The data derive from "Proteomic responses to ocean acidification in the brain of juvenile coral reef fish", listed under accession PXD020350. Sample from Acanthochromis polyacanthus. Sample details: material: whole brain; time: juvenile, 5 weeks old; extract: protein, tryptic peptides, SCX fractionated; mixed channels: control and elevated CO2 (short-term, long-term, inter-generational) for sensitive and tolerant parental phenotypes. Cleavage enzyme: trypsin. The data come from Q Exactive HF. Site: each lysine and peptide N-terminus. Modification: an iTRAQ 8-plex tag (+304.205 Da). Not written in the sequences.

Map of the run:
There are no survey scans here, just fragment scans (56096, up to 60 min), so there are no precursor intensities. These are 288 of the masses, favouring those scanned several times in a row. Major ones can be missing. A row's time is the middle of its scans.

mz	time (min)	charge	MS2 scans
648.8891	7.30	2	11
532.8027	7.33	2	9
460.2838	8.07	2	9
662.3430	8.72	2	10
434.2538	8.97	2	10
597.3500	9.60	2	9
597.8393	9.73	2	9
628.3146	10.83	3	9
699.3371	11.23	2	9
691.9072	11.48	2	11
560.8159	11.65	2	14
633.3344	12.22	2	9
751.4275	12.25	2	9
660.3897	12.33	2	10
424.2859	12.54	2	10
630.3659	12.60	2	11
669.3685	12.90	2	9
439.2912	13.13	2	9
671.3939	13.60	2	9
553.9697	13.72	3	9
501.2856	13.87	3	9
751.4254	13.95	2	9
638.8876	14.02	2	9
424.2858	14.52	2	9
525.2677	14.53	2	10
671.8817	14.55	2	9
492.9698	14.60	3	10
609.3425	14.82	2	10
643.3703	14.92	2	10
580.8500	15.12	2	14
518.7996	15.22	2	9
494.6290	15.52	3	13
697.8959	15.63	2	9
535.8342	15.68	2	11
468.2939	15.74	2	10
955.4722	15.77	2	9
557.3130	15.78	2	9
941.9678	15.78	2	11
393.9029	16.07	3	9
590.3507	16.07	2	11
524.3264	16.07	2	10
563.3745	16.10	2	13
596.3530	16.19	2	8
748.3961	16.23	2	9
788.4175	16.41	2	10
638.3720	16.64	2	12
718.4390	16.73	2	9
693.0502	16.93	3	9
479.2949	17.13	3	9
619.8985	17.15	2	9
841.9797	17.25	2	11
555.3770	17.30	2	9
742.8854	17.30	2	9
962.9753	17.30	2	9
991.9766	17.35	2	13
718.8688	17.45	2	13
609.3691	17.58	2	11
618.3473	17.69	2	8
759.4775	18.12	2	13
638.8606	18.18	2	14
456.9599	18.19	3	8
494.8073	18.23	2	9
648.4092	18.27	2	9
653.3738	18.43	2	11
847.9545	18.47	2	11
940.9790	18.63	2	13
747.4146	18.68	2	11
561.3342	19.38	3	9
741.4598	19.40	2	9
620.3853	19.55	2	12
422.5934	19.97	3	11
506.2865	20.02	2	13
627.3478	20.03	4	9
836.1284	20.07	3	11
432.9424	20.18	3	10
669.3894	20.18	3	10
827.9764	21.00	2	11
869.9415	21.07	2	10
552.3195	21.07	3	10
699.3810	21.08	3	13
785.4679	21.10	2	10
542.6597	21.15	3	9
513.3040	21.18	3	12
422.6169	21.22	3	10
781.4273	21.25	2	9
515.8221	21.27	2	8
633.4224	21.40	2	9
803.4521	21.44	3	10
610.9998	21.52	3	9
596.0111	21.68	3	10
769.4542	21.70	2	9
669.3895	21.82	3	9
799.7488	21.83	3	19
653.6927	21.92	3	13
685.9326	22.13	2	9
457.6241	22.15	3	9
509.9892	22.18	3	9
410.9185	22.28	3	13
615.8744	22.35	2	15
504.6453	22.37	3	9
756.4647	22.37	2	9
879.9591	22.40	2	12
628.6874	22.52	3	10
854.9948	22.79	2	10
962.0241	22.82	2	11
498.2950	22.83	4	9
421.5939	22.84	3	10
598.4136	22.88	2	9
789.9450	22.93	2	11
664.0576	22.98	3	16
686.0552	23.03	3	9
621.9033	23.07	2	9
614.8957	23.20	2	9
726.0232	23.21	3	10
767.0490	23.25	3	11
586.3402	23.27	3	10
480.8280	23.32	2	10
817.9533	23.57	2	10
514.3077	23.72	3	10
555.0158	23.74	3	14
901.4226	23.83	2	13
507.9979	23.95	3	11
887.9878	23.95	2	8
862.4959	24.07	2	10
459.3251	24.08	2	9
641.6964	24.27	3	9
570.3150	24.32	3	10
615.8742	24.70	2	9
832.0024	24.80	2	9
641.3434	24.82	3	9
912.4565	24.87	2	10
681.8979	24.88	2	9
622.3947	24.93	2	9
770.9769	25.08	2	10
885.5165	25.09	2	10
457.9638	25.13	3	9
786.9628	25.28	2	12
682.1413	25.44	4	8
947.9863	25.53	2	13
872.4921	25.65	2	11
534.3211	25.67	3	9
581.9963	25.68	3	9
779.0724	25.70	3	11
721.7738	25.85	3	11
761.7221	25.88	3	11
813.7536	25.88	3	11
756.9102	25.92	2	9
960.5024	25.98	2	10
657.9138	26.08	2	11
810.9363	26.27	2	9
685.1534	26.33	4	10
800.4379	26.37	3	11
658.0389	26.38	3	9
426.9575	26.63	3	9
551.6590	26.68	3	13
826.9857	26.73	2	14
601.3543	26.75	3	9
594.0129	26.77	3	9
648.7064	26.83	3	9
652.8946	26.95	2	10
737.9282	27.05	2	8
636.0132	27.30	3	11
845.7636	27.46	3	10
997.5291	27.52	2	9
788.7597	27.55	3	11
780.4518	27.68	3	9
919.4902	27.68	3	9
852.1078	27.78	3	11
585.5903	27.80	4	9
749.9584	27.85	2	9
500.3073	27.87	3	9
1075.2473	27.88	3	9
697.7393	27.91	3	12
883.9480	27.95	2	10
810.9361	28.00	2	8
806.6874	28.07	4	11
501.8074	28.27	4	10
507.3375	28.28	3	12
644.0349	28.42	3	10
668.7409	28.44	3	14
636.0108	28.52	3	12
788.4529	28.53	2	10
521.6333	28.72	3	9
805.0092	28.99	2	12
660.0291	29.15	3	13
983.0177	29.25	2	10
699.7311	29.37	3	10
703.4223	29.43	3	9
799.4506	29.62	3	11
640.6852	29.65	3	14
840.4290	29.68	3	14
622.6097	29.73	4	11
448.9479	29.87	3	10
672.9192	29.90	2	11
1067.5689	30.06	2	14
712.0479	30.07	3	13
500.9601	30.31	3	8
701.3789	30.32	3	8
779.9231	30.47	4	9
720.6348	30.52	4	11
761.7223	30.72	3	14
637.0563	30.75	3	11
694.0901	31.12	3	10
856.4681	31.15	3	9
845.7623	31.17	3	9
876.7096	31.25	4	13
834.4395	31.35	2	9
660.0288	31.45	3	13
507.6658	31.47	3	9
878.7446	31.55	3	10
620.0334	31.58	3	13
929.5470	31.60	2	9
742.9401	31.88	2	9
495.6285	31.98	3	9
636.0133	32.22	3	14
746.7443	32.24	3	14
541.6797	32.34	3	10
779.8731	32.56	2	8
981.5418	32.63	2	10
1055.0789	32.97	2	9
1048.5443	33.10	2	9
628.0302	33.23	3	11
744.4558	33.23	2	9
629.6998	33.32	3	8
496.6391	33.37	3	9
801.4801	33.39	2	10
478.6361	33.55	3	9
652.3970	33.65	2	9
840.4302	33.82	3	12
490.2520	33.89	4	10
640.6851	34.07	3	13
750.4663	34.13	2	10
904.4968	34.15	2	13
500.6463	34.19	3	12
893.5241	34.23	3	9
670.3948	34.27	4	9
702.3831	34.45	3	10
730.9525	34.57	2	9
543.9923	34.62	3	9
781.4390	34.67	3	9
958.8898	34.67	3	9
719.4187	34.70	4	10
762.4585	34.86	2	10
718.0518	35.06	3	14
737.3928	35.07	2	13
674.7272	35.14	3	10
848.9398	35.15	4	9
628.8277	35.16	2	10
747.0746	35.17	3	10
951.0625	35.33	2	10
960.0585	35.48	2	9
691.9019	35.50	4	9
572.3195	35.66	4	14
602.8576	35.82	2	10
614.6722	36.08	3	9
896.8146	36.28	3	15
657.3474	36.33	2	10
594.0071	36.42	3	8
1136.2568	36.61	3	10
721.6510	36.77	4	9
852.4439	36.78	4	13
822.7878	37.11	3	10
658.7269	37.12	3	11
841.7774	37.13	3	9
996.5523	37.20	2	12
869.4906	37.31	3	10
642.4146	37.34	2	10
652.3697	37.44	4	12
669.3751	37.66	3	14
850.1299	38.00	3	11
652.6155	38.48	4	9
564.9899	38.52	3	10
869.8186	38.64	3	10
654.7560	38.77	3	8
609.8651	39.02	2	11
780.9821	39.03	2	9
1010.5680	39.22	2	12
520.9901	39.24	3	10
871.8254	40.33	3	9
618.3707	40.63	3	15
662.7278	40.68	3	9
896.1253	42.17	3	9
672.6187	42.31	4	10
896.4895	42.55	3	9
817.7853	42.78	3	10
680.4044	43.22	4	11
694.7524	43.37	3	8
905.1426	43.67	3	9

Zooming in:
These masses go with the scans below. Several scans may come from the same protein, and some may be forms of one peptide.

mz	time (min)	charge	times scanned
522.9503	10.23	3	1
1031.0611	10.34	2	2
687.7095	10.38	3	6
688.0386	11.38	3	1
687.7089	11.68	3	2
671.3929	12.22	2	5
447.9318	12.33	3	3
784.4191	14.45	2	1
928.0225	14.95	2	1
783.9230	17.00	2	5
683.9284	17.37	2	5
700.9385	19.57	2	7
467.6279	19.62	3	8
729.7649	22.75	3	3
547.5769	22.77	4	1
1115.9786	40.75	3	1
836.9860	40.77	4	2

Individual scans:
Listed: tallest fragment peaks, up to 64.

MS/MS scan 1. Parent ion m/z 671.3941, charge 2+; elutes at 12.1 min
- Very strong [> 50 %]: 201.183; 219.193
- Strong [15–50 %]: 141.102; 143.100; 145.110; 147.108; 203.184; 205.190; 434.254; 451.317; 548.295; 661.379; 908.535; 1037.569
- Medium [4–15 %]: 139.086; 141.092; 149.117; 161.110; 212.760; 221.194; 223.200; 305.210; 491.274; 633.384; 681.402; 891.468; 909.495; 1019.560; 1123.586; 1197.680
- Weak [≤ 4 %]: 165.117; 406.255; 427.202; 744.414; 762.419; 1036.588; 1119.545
Candidate: EGGITEK, probability 0.99
Fragment assignments:
- 451.317: y1
- 681.402: y3
- 908.535: y6
- 434.254: b1
- 491.274: b2
- 548.295: b3
- 661.379: b4
- 762.419: b5
- 891.468: b6
- 744.414: b5-18
- 406.255: a1
- 633.384: a4
- 305.210: intact tag

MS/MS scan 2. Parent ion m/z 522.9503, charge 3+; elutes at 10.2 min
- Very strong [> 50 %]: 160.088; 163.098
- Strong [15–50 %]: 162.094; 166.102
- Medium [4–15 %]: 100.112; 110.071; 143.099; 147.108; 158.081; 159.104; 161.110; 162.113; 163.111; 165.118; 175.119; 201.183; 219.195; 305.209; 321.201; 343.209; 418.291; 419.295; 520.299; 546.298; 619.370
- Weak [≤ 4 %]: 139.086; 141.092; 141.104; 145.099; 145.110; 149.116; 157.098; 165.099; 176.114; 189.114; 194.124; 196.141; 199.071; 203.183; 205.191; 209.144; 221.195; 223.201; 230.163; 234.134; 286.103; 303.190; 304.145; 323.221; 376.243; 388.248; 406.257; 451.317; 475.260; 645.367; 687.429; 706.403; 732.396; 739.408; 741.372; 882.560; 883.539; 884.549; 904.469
Candidate: TNVSESVANSVR, probability 0.90
Fragment assignments:
- 175.119: y1
- 475.260: y4
- 546.298: y5
- 645.367: y6
- 732.396: y7
- 406.257: b1
- 520.299: b2
- 619.370: b3
- 706.403: b4
- 343.209: y3-18
- 904.469: b6-18
- 305.209: intact tag

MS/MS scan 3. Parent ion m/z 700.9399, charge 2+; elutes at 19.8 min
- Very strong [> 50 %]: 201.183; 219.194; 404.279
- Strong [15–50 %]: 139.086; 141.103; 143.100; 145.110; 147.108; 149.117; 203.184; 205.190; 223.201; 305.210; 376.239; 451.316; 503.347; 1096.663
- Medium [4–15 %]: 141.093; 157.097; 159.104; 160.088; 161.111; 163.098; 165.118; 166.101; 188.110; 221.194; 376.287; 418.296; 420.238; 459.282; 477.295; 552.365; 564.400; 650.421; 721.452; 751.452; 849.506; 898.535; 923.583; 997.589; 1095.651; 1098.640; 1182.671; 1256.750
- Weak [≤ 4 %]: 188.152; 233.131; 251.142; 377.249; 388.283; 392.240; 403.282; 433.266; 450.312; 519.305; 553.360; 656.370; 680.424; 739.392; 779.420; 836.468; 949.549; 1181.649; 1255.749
Candidate: VVFAQTK, probability 0.99
Fragment assignments:
- 451.316: y1
- 552.365: y2
- 680.424: y3
- 751.452: y4
- 376.239: y4(2+)
- 898.535: y5
- 997.589: y6
- 404.279: b1
- 503.347: b2
- 650.421: b3
- 721.452: b4
- 849.506: b5
- 376.287: a1
- 305.210: intact tag

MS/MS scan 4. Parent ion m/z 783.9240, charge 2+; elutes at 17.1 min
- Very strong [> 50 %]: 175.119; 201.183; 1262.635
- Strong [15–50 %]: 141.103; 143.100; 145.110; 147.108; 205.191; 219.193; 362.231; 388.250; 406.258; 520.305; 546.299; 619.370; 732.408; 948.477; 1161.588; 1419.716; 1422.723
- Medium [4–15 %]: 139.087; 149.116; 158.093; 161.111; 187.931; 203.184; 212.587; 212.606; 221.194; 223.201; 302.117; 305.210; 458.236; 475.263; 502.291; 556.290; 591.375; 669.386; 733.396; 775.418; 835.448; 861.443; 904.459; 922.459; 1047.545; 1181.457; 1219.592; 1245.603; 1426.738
Same neutral mass as scan 2, at another charge, but 7 min later. Shared peaks include scan 2's b1, b2, b3, y1, y4, y5 and y7.
Candidate: TNVSESVANSVR, probability 0.99
Fragment assignments:
- 175.119: y1
- 475.263: y4
- 546.299: y5
- 732.408: y7
- 861.443: y8
- 948.477: y9
- 1047.545: y10
- 1161.588: y11
- 406.258: b1
- 520.305: b2
- 619.370: b3
- 835.448: b5
- 158.093: y1-17
- 458.236: y4-17
- 502.291: b2-18
- 591.375: a3
- 775.418: prec-17(2+)

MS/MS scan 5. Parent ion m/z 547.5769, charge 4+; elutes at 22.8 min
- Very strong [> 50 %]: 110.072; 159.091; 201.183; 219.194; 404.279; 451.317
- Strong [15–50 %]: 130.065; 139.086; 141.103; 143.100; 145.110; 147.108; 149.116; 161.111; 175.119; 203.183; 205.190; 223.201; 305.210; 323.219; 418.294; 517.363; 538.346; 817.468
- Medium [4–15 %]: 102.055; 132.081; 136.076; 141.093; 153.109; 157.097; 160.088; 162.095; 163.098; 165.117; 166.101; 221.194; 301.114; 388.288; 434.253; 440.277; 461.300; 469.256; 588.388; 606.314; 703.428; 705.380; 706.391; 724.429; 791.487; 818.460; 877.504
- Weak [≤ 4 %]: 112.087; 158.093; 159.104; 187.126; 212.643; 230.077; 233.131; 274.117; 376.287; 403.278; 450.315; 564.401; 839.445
Candidate: VIADNVKDWSK, probability 0.99
Fragment assignments:
- 451.317: y1
- 538.346: y2
- 724.429: y3
- 839.445: y4
- 404.279: b1
- 517.363: b2
- 703.428: b4
- 817.468: b5
- 376.287: a1
- 301.114: internal ADN
- 159.091: imm(W)
- 305.210: intact tag

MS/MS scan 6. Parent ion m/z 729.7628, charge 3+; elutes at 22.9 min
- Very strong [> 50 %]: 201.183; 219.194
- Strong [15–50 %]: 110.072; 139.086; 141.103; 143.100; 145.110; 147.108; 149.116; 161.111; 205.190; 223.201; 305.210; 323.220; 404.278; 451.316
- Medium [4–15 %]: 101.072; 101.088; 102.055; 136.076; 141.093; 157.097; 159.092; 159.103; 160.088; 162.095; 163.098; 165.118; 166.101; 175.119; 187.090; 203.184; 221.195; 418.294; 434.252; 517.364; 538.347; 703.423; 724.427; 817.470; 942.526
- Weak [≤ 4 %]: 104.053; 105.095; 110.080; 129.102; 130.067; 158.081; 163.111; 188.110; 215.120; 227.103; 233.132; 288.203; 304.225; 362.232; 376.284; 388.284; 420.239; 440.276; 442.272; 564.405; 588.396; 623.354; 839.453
The same neutral mass as scan 5, at another charge and at about the same time. Recurring here: scan 5's b1, b2, b4, b5, y1, y2, y3 and y4.
Candidate: VIADNVKDWSK, probability 0.90
Fragment assignments:
- 451.316: y1
- 538.347: y2
- 724.427: y3
- 839.453: y4
- 404.278: b1
- 517.364: b2
- 588.396: b3
- 703.423: b4
- 817.470: b5
- 376.284: a1
- 159.092: imm(W)
- 305.210: intact tag

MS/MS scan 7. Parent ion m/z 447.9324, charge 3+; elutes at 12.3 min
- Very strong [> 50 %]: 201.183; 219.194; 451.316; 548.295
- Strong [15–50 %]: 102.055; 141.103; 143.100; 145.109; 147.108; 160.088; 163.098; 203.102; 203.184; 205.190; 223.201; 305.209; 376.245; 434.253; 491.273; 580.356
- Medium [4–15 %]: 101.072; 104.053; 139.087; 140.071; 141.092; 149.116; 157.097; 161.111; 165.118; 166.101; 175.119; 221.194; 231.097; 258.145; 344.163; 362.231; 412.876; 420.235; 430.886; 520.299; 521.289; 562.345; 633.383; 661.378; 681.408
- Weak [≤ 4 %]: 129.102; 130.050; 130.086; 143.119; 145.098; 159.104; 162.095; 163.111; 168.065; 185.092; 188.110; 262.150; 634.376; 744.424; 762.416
Same neutral mass as scan 1, at another charge and at about the same time. Recurring here: scan 1's b1, b2, b3, b4, y1 and y3.
Candidate: EGGITEK, probability 0.99
Fragment assignments:
- 451.316: y1
- 580.356: y2
- 681.408: y3
- 434.253: b1
- 491.273: b2
- 548.295: b3
- 661.378: b4
- 562.345: y2-18
- 744.424: b5-18
- 520.299: a3
- 633.383: a4
- 102.055: imm(E)
- 305.209: intact tag

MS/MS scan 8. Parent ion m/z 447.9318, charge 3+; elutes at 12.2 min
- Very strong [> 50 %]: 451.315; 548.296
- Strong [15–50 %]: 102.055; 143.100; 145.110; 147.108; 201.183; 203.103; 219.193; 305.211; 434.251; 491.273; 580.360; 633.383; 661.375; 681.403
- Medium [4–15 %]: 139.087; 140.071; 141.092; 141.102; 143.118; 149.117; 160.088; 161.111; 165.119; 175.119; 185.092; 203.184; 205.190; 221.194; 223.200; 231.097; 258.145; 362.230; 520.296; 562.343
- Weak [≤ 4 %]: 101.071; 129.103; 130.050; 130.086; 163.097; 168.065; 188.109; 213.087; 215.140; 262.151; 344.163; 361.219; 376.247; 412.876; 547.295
Same neutral mass as scan 1, in a different charge state and at about the same time. Recurring here: scan 1's b1, b2, b3, b4, y1 and y3.
Candidate: EGGITEK, probability 0.99
Fragment assignments:
- 451.315: y1
- 580.360: y2
- 681.403: y3
- 434.251: b1
- 491.273: b2
- 548.296: b3
- 661.375: b4
- 562.343: y2-18
- 520.296: a3
- 633.383: a4
- 203.103: internal TE-28
- 213.087: internal TE-18
- 231.097: internal TE
- 102.055: imm(E)
- 305.211: intact tag

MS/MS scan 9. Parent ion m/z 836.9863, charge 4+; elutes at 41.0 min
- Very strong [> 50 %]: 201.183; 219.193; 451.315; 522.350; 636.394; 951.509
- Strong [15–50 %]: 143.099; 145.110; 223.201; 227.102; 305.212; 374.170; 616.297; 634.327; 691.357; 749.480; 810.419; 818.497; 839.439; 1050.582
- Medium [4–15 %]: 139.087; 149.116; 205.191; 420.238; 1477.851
Candidate: DVDGFLVGGASLKPEFIEIINAK, probability 0.90
Fragment assignments:
- 451.315: y1
- 522.350: y2
- 636.394: y3
- 749.480: y4
- 1477.851: y10
- 420.238: b1
- 634.327: b3
- 691.357: b4
- 951.509: b6
- 1050.582: b7
- 227.102: internal PE
- 374.170: internal PEF
- 616.297: internal PEFIE
- 305.212: intact tag

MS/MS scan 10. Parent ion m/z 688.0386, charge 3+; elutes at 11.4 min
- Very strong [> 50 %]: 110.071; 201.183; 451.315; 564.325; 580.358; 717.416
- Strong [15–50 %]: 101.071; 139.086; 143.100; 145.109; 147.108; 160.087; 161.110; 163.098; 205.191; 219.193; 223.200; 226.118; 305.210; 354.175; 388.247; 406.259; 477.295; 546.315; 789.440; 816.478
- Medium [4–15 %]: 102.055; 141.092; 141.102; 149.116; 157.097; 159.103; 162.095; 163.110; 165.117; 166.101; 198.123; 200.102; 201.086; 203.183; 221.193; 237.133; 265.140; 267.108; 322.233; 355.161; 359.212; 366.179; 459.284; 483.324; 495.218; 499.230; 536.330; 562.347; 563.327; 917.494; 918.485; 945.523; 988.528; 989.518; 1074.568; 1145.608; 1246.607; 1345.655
Candidate: TASPQQAQ(deam)EVHEK, probability 0.98
Fragment assignments:
- 451.315: y1
- 580.358: y2
- 717.416: y3
- 359.212: y3(2+)
- 816.478: y4
- 945.523: y5
- 1074.568: y6
- 1145.608: y7
- 406.259: b1
- 477.295: b2
- 564.325: b3
- 789.440: b5
- 917.494: b6
- 988.528: b7
- 1246.607: b9
- 562.347: y2-18
- 563.327: y2-17
- 459.284: b2-18
- 546.315: b3-18
- 536.330: a3
- 198.123: internal PQ-28
- 200.102: internal QA
- 201.086: internal AQ(deam)
- 226.118: internal PQ
- 237.133: internal VH
- 267.108: internal HE
- 354.175: internal PQQ
- 495.218: internal Q(deam)EVH
- 101.071: imm(Q)
- 102.055: imm(E)
- 110.071: imm(H)
- 305.210: intact tag

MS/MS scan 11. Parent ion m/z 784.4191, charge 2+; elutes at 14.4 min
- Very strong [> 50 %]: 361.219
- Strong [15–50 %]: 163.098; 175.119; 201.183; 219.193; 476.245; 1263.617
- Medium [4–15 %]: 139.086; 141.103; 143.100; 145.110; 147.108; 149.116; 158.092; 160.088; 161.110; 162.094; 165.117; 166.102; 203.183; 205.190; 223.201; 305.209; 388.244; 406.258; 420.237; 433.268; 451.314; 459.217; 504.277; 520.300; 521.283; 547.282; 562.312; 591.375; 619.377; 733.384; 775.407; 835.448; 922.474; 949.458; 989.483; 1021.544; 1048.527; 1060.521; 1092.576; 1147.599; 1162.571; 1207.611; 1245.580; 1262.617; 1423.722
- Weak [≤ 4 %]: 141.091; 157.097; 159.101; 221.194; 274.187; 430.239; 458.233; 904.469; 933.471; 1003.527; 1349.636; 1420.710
Relative to scan 4, the neutral mass is about 0.99 Da heavier. The peaks in common include scan 4's b1, b2, b3, b5 and y1. Moved by the same mass: scan 4's y4 to 476.245, y5 to 547.282, y7 to 733.384, y9 to 949.458, y10 to 1048.527.
Candidate: TNVSESVAN(deam)SVR, probability 0.99
Fragment assignments:
- 175.119: y1
- 274.187: y2
- 361.219: y3
- 476.245: y4
- 547.282: y5
- 733.384: y7
- 949.458: y9
- 1048.527: y10
- 1162.571: y11
- 406.258: b1
- 520.300: b2
- 619.377: b3
- 835.448: b5
- 922.474: b6
- 1021.544: b7
- 1092.576: b8
- 1207.611: b9
- 158.092: y1-17
- 458.233: y4-18
- 459.217: y4-17
- 904.469: b6-18
- 1003.527: b7-18
- 591.375: a3
- 775.407: prec-18(2+)

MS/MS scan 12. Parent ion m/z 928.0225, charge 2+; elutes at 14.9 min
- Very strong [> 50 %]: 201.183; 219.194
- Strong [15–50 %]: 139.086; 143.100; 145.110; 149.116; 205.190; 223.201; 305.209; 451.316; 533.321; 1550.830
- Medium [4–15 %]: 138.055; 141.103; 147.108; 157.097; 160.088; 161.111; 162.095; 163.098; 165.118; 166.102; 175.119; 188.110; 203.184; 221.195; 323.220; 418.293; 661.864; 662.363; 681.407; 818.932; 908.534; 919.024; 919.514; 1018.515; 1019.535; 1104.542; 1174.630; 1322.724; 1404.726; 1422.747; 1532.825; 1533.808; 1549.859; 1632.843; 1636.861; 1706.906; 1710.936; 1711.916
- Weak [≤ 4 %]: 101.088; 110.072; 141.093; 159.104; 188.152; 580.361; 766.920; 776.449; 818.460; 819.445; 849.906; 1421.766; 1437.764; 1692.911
Compared with scan 7, the neutral mass is about 513.26 Da heavier. Recurring here: that scan's y1, y2 and y3. Moved by the same mass: that scan's b4 to 1174.630 (b8 here).
Candidate: LDEREGGITEK, probability 0.99
Fragment assignments:
- 451.316: y1
- 580.361: y2
- 681.407: y3
- 908.534: y6
- 1322.724: y9
- 661.864: y9(2+)
- 1437.764: y10
- 418.293: b1
- 533.321: b2
- 662.363: b3
- 818.460: b4
- 1174.630: b8
- 1404.726: b10
- 919.024: prec-18(2+)
- 919.514: prec-17(2+)
- 305.209: intact tag

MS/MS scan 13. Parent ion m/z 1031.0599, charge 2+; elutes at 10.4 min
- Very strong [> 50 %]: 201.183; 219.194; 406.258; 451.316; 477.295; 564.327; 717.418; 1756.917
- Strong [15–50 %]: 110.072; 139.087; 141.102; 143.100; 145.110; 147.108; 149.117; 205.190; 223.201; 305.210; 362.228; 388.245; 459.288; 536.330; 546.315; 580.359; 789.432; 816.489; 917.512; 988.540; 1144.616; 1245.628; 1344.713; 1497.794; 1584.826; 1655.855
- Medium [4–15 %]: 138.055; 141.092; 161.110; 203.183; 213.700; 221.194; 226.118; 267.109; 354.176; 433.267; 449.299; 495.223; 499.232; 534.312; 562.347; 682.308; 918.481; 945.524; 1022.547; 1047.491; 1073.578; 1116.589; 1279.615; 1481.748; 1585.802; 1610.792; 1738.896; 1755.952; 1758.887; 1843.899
Against scan 10, this peptide measures about 0.99 Da lighter. Shared peaks include scan 10's b5, b6, b7, y1, y2, y3, y4 and y5. Shifted by that mass: that scan's b9 to 1245.628, y6 to 1073.578, y7 to 1144.616.
Candidate: TASPQQAQEVHEK, probability 0.99
Fragment assignments:
- 451.316: y1
- 580.359: y2
- 717.418: y3
- 816.489: y4
- 945.524: y5
- 1073.578: y6
- 1144.616: y7
- 1497.794: y10
- 1584.826: y11
- 1655.855: y12
- 406.258: b1
- 477.295: b2
- 564.327: b3
- 789.432: b5
- 917.512: b6
- 988.540: b7
- 1116.589: b8
- 1245.628: b9
- 1344.713: b10
- 1481.748: b11
- 1610.792: b12
- 562.347: y2-18
- 459.288: b2-18
- 546.315: b3-18
- 449.299: a2
- 536.330: a3
- 1022.547: prec-17(2+)
- 226.118: internal PQ
- 267.109: internal HE
- 354.176: internal PQQ
- 682.308: internal PQQAQE
- 110.072: imm(H)
- 305.210: intact tag

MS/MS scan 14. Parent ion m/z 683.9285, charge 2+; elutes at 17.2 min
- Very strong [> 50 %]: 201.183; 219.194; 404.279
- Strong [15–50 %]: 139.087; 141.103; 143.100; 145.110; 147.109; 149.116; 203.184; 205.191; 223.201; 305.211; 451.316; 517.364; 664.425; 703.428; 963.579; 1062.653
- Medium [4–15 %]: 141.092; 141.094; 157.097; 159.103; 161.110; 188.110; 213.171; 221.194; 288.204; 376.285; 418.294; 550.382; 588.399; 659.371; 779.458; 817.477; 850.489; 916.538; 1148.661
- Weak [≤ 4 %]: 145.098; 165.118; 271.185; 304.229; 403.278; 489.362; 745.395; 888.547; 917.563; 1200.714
Compared with scan 6, the neutral mass is about 820.42 Da lighter. Shared peaks include that scan's b1, b2, b3, b4, b5 and y1.
Candidate: VIADNVK, probability 0.99
Fragment assignments:
- 451.316: y1
- 550.382: y2
- 664.425: y3
- 779.458: y4
- 850.489: y5
- 963.579: y6
- 404.279: b1
- 517.364: b2
- 588.399: b3
- 703.428: b4
- 817.477: b5
- 916.538: b6
- 376.285: a1
- 489.362: a2
- 888.547: a6
- 305.211: intact tag

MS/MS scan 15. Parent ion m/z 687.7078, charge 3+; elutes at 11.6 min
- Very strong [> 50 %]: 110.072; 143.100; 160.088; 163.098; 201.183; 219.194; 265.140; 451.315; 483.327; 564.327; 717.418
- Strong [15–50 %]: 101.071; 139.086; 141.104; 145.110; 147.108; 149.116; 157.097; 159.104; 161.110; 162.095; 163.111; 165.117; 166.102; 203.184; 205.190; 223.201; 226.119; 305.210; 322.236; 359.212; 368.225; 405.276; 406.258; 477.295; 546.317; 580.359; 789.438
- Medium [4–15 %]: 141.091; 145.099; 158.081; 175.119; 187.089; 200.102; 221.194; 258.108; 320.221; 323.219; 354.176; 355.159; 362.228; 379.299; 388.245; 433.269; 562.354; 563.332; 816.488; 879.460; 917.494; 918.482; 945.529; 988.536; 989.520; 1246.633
Same neutral mass as scan 13, in a different charge state. Recurring here: scan 13's b5, b6, b7, y1, y2, y3, y4 and y5.
Candidate: TASPQQAQEVHEK, probability 0.99
Fragment assignments:
- 451.315: y1
- 580.359: y2
- 717.418: y3
- 359.212: y3(2+)
- 816.488: y4
- 945.529: y5
- 406.258: b1
- 477.295: b2
- 564.327: b3
- 789.438: b5
- 917.494: b6
- 988.536: b7
- 562.354: y2-18
- 563.332: y2-17
- 546.317: b3-18
- 354.176: internal PQQ
- 101.071: imm(Q)
- 110.072: imm(H)
- 305.210: intact tag

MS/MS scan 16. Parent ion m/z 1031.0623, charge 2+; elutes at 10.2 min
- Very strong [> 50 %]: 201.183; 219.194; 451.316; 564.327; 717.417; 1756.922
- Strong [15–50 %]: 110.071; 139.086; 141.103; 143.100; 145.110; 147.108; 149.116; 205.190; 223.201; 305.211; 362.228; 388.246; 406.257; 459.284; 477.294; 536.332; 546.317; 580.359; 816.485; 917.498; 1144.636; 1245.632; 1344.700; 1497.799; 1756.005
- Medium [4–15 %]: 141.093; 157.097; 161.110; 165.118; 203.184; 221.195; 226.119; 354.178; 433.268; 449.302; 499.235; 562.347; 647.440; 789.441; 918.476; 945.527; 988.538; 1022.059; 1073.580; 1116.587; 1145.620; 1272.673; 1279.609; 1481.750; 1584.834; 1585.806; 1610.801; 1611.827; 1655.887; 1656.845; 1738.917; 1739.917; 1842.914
The same precursor as scan 13 and at about the same time. Shared peaks include that scan's y3, y4, y5, y6, y7, y10, y11 and y12.
Candidate: TASPQQAQEVHEK, probability 0.99
Fragment assignments:
- 451.316: y1
- 580.359: y2
- 717.417: y3
- 816.485: y4
- 945.527: y5
- 1073.580: y6
- 1144.636: y7
- 1272.673: y8
- 1497.799: y10
- 1584.834: y11
- 1655.887: y12
- 406.257: b1
- 477.294: b2
- 564.327: b3
- 789.441: b5
- 917.498: b6
- 988.538: b7
- 1116.587: b8
- 1245.632: b9
- 1344.700: b10
- 1481.750: b11
- 1610.801: b12
- 562.347: y2-18
- 459.284: b2-18
- 546.317: b3-18
- 449.302: a2
- 536.332: a3
- 1022.059: prec-18(2+)
- 226.119: internal PQ
- 354.178: internal PQQ
- 110.071: imm(H)
- 305.211: intact tag

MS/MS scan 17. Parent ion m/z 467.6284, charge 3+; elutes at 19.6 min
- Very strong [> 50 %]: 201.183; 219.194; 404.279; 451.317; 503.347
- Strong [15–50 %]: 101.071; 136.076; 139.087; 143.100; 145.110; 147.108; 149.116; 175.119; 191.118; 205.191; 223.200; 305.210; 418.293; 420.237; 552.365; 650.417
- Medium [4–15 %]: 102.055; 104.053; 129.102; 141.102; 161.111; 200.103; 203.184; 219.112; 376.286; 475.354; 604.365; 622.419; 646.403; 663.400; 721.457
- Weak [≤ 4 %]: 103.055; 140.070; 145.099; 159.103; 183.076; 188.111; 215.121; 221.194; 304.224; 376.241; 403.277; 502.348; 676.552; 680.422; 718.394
The same neutral mass as scan 3, at another charge and at about the same time. Recurring here: scan 3's b1, b2, b3, b4, y1, y2 and y3.
Candidate: VVFAQTK, probability 0.99
Fragment assignments:
- 451.317: y1
- 552.365: y2
- 680.422: y3
- 404.279: b1
- 503.347: b2
- 650.417: b3
- 721.457: b4
- 663.400: y3-17
- 376.286: a1
- 475.354: a2
- 622.419: a3
- 191.118: internal FA-28
- 200.103: internal AQ
- 219.112: internal FA
- 101.071: imm(Q)
- 305.210: intact tag

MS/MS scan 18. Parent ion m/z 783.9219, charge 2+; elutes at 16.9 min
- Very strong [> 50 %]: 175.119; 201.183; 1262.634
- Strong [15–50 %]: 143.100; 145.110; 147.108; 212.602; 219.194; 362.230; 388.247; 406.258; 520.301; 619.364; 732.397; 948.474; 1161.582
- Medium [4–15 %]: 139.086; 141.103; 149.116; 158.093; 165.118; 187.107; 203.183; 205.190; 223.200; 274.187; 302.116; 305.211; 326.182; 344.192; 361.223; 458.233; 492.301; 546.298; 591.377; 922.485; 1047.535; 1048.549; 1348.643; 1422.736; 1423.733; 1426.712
The same neutral mass as scan 2, in a different charge state, but 7 min later. Recurring here: scan 2's b1, b2, b3, y1, y5 and y7.
Candidate: TNVSESVANSVR, probability 0.99
Fragment assignments:
- 175.119: y1
- 274.187: y2
- 361.223: y3
- 546.298: y5
- 732.397: y7
- 948.474: y9
- 1047.535: y10
- 1161.582: y11
- 406.258: b1
- 520.301: b2
- 619.364: b3
- 922.485: b6
- 158.093: y1-17
- 344.192: y3-17
- 458.233: y4-17
- 492.301: a2
- 591.377: a3
- 187.107: internal VS
- 305.211: intact tag

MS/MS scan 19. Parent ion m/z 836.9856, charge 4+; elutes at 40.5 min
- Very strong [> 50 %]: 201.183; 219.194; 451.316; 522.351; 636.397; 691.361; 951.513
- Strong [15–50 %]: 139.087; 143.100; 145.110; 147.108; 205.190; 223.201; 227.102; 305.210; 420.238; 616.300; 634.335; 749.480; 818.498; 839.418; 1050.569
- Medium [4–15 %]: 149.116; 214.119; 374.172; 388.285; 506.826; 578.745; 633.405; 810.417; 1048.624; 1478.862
The same precursor as scan 9 and at about the same time. The peaks in common include that scan's b3, b4, b6, b7, y1, y2, y3 and y4.
Candidate: DVDGFLVGGASLKPEFIEIINAK, probability 0.90
Fragment assignments:
- 451.316: y1
- 522.351: y2
- 636.397: y3
- 749.480: y4
- 420.238: b1
- 634.335: b3
- 691.361: b4
- 951.513: b6
- 1050.569: b7
- 214.119: internal VGG
- 227.102: internal PE
- 374.172: internal PEF
- 616.300: internal PEFIE
- 305.210: intact tag

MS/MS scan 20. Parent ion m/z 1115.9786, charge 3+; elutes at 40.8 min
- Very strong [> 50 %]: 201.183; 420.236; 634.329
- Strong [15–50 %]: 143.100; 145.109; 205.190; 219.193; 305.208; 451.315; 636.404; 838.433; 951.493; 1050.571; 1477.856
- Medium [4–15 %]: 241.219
Candidate: DVDGFLVGGASLKPEFIEIINAK isolated at M+1, probability 0.90
Fragment assignments:
- 451.315: y1
- 636.404: y3
- 1477.856: y10
- 420.236: b1
- 634.329: b3
- 838.433: b5
- 951.493: b6
- 1050.571: b7
- 305.208: intact tag

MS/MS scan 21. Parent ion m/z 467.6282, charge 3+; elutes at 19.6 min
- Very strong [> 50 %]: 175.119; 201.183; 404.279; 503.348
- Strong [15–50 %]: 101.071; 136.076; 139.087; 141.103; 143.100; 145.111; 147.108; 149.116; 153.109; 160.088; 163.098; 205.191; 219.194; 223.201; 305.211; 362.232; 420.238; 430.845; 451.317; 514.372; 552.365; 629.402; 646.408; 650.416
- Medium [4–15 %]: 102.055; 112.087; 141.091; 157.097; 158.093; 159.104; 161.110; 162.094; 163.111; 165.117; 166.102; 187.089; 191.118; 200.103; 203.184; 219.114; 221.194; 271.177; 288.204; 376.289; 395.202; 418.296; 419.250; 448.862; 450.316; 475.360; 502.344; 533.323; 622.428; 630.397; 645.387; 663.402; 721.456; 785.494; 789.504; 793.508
The same precursor as scan 17 and at about the same time. Shared peaks include scan 17's b1, b2, b3, b4, y1 and y2.
Candidate: VVFAQTK, probability 0.99
Fragment assignments:
- 451.317: y1
- 552.365: y2
- 404.279: b1
- 503.348: b2
- 650.416: b3
- 721.456: b4
- 663.402: y3-17
- 101.071: imm(Q)
- 305.211: intact tag

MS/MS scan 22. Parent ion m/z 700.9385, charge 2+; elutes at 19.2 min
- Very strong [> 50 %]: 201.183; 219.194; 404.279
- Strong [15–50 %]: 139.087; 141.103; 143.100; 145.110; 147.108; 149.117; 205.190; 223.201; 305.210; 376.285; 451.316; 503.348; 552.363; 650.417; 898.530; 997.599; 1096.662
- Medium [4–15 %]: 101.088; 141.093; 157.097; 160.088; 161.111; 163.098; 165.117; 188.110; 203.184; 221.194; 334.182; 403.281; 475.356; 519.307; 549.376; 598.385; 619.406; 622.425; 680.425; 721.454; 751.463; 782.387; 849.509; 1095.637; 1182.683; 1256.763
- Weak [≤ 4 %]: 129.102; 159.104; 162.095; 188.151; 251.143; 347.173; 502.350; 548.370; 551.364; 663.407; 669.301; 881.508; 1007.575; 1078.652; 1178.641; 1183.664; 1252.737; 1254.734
The same neutral mass as scan 21, in a different charge state and at about the same time. Recurring here: that scan's b1, b2, b3, b4, y1 and y2.
Candidate: VVFAQTK, probability 0.99
Fragment assignments:
- 451.316: y1
- 552.363: y2
- 680.425: y3
- 751.463: y4
- 898.530: y5
- 997.599: y6
- 404.279: b1
- 503.348: b2
- 650.417: b3
- 721.454: b4
- 849.509: b5
- 663.407: y3-17
- 881.508: y5-17
- 376.285: a1
- 475.356: a2
- 622.425: a3
- 347.173: internal FAQ
- 305.210: intact tag

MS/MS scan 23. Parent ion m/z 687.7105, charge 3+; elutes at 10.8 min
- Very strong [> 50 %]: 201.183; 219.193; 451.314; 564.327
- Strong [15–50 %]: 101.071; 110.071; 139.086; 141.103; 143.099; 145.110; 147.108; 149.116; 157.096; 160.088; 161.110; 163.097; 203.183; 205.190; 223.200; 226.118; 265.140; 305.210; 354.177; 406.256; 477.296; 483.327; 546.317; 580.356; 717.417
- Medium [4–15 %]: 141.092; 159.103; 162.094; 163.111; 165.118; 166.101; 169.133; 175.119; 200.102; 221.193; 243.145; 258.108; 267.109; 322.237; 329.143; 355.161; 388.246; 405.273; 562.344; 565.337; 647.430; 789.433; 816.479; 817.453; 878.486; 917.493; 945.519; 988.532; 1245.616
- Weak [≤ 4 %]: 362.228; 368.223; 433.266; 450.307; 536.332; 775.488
Same neutral mass as scan 16, in a different charge state. Shared peaks include that scan's b6, b7, b9, y1, y2, y3, y4 and y5.
Candidate: TASPQQAQEVHEK, probability 0.99
Fragment assignments:
- 451.314: y1
- 580.356: y2
- 717.417: y3
- 816.479: y4
- 945.519: y5
- 406.256: b1
- 477.296: b2
- 564.327: b3
- 789.433: b5
- 917.493: b6
- 988.532: b7
- 1245.616: b9
- 562.344: y2-18
- 546.317: b3-18
- 536.332: a3
- 329.143: internal AQE
- 354.177: internal PQQ
- 101.071: imm(Q)
- 110.071: imm(H)
- 305.210: intact tag

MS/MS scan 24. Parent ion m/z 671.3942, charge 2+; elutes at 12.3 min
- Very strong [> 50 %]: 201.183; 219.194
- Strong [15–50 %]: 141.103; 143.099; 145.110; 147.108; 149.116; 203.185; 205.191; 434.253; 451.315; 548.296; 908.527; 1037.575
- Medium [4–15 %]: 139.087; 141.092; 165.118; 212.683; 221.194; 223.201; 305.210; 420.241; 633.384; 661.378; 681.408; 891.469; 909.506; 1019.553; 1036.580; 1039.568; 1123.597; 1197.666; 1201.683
Same precursor as scan 1 and at about the same time. The peaks in common include that scan's b1, b3, b4, b6, y1, y3 and y6.
Candidate: EGGITEK, probability 0.95
Fragment assignments:
- 451.315: y1
- 681.408: y3
- 908.527: y6
- 434.253: b1
- 548.296: b3
- 661.378: b4
- 891.469: b6
- 633.384: a4
- 305.210: intact tag

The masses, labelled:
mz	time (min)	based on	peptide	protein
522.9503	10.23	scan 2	TNVSESVANSVR	Triosephosphate isomerase (A0A3Q1F0Y5)
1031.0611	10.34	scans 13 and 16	TASPQQAQEVHEK	Triosephosphate isomerase (A0A3Q1F0Y5)
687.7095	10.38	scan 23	TASPQQAQEVHEK	Triosephosphate isomerase (A0A3Q1F0Y5)
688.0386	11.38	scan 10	TASPQQAQ(deam)EVHEK	Triosephosphate isomerase (A0A3Q1F0Y5)
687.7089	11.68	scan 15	TASPQQAQEVHEK	Triosephosphate isomerase (A0A3Q1F0Y5)
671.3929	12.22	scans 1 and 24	EGGITEK	Triosephosphate isomerase (A0A3Q1F0Y5)
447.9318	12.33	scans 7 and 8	EGGITEK	Triosephosphate isomerase (A0A3Q1F0Y5)
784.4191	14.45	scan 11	TNVSESVAN(deam)SVR	Triosephosphate isomerase (A0A3Q1F0Y5)
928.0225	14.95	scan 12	LDEREGGITEK	Triosephosphate isomerase (A0A3Q1F0Y5)
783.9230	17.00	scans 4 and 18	TNVSESVANSVR	Triosephosphate isomerase (A0A3Q1F0Y5)
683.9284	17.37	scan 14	VIADNVK	Triosephosphate isomerase (A0A3Q1F0Y5)
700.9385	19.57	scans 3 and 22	VVFAQTK	Triosephosphate isomerase (A0A3Q1F0Y5)
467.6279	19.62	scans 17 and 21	VVFAQTK	Triosephosphate isomerase (A0A3Q1F0Y5)
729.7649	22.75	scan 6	VIADNVKDWSK	Triosephosphate isomerase (A0A3Q1F0Y5)
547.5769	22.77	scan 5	VIADNVKDWSK	Triosephosphate isomerase (A0A3Q1F0Y5)
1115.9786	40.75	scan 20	DVDGFLVGGASLKPEFIEIINAK isolated at M+1	Triosephosphate isomerase (A0A3Q1F0Y5)
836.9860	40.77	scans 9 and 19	DVDGFLVGGASLKPEFIEIINAK	Triosephosphate isomerase (A0A3Q1F0Y5)

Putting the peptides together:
- Scans 1, 2, 3, 4, 5, 6, 7, 8, 9, 10, 11, 12, 13, 14, 15, 16, 17, 18, 19, 20, 21, 22, 23 and 24: 8 peptides of Triosephosphate isomerase (A0A3Q1F0Y5). These scans cover residues 130-158, 174-186, 193-204 and 224-246 of its 247 residues.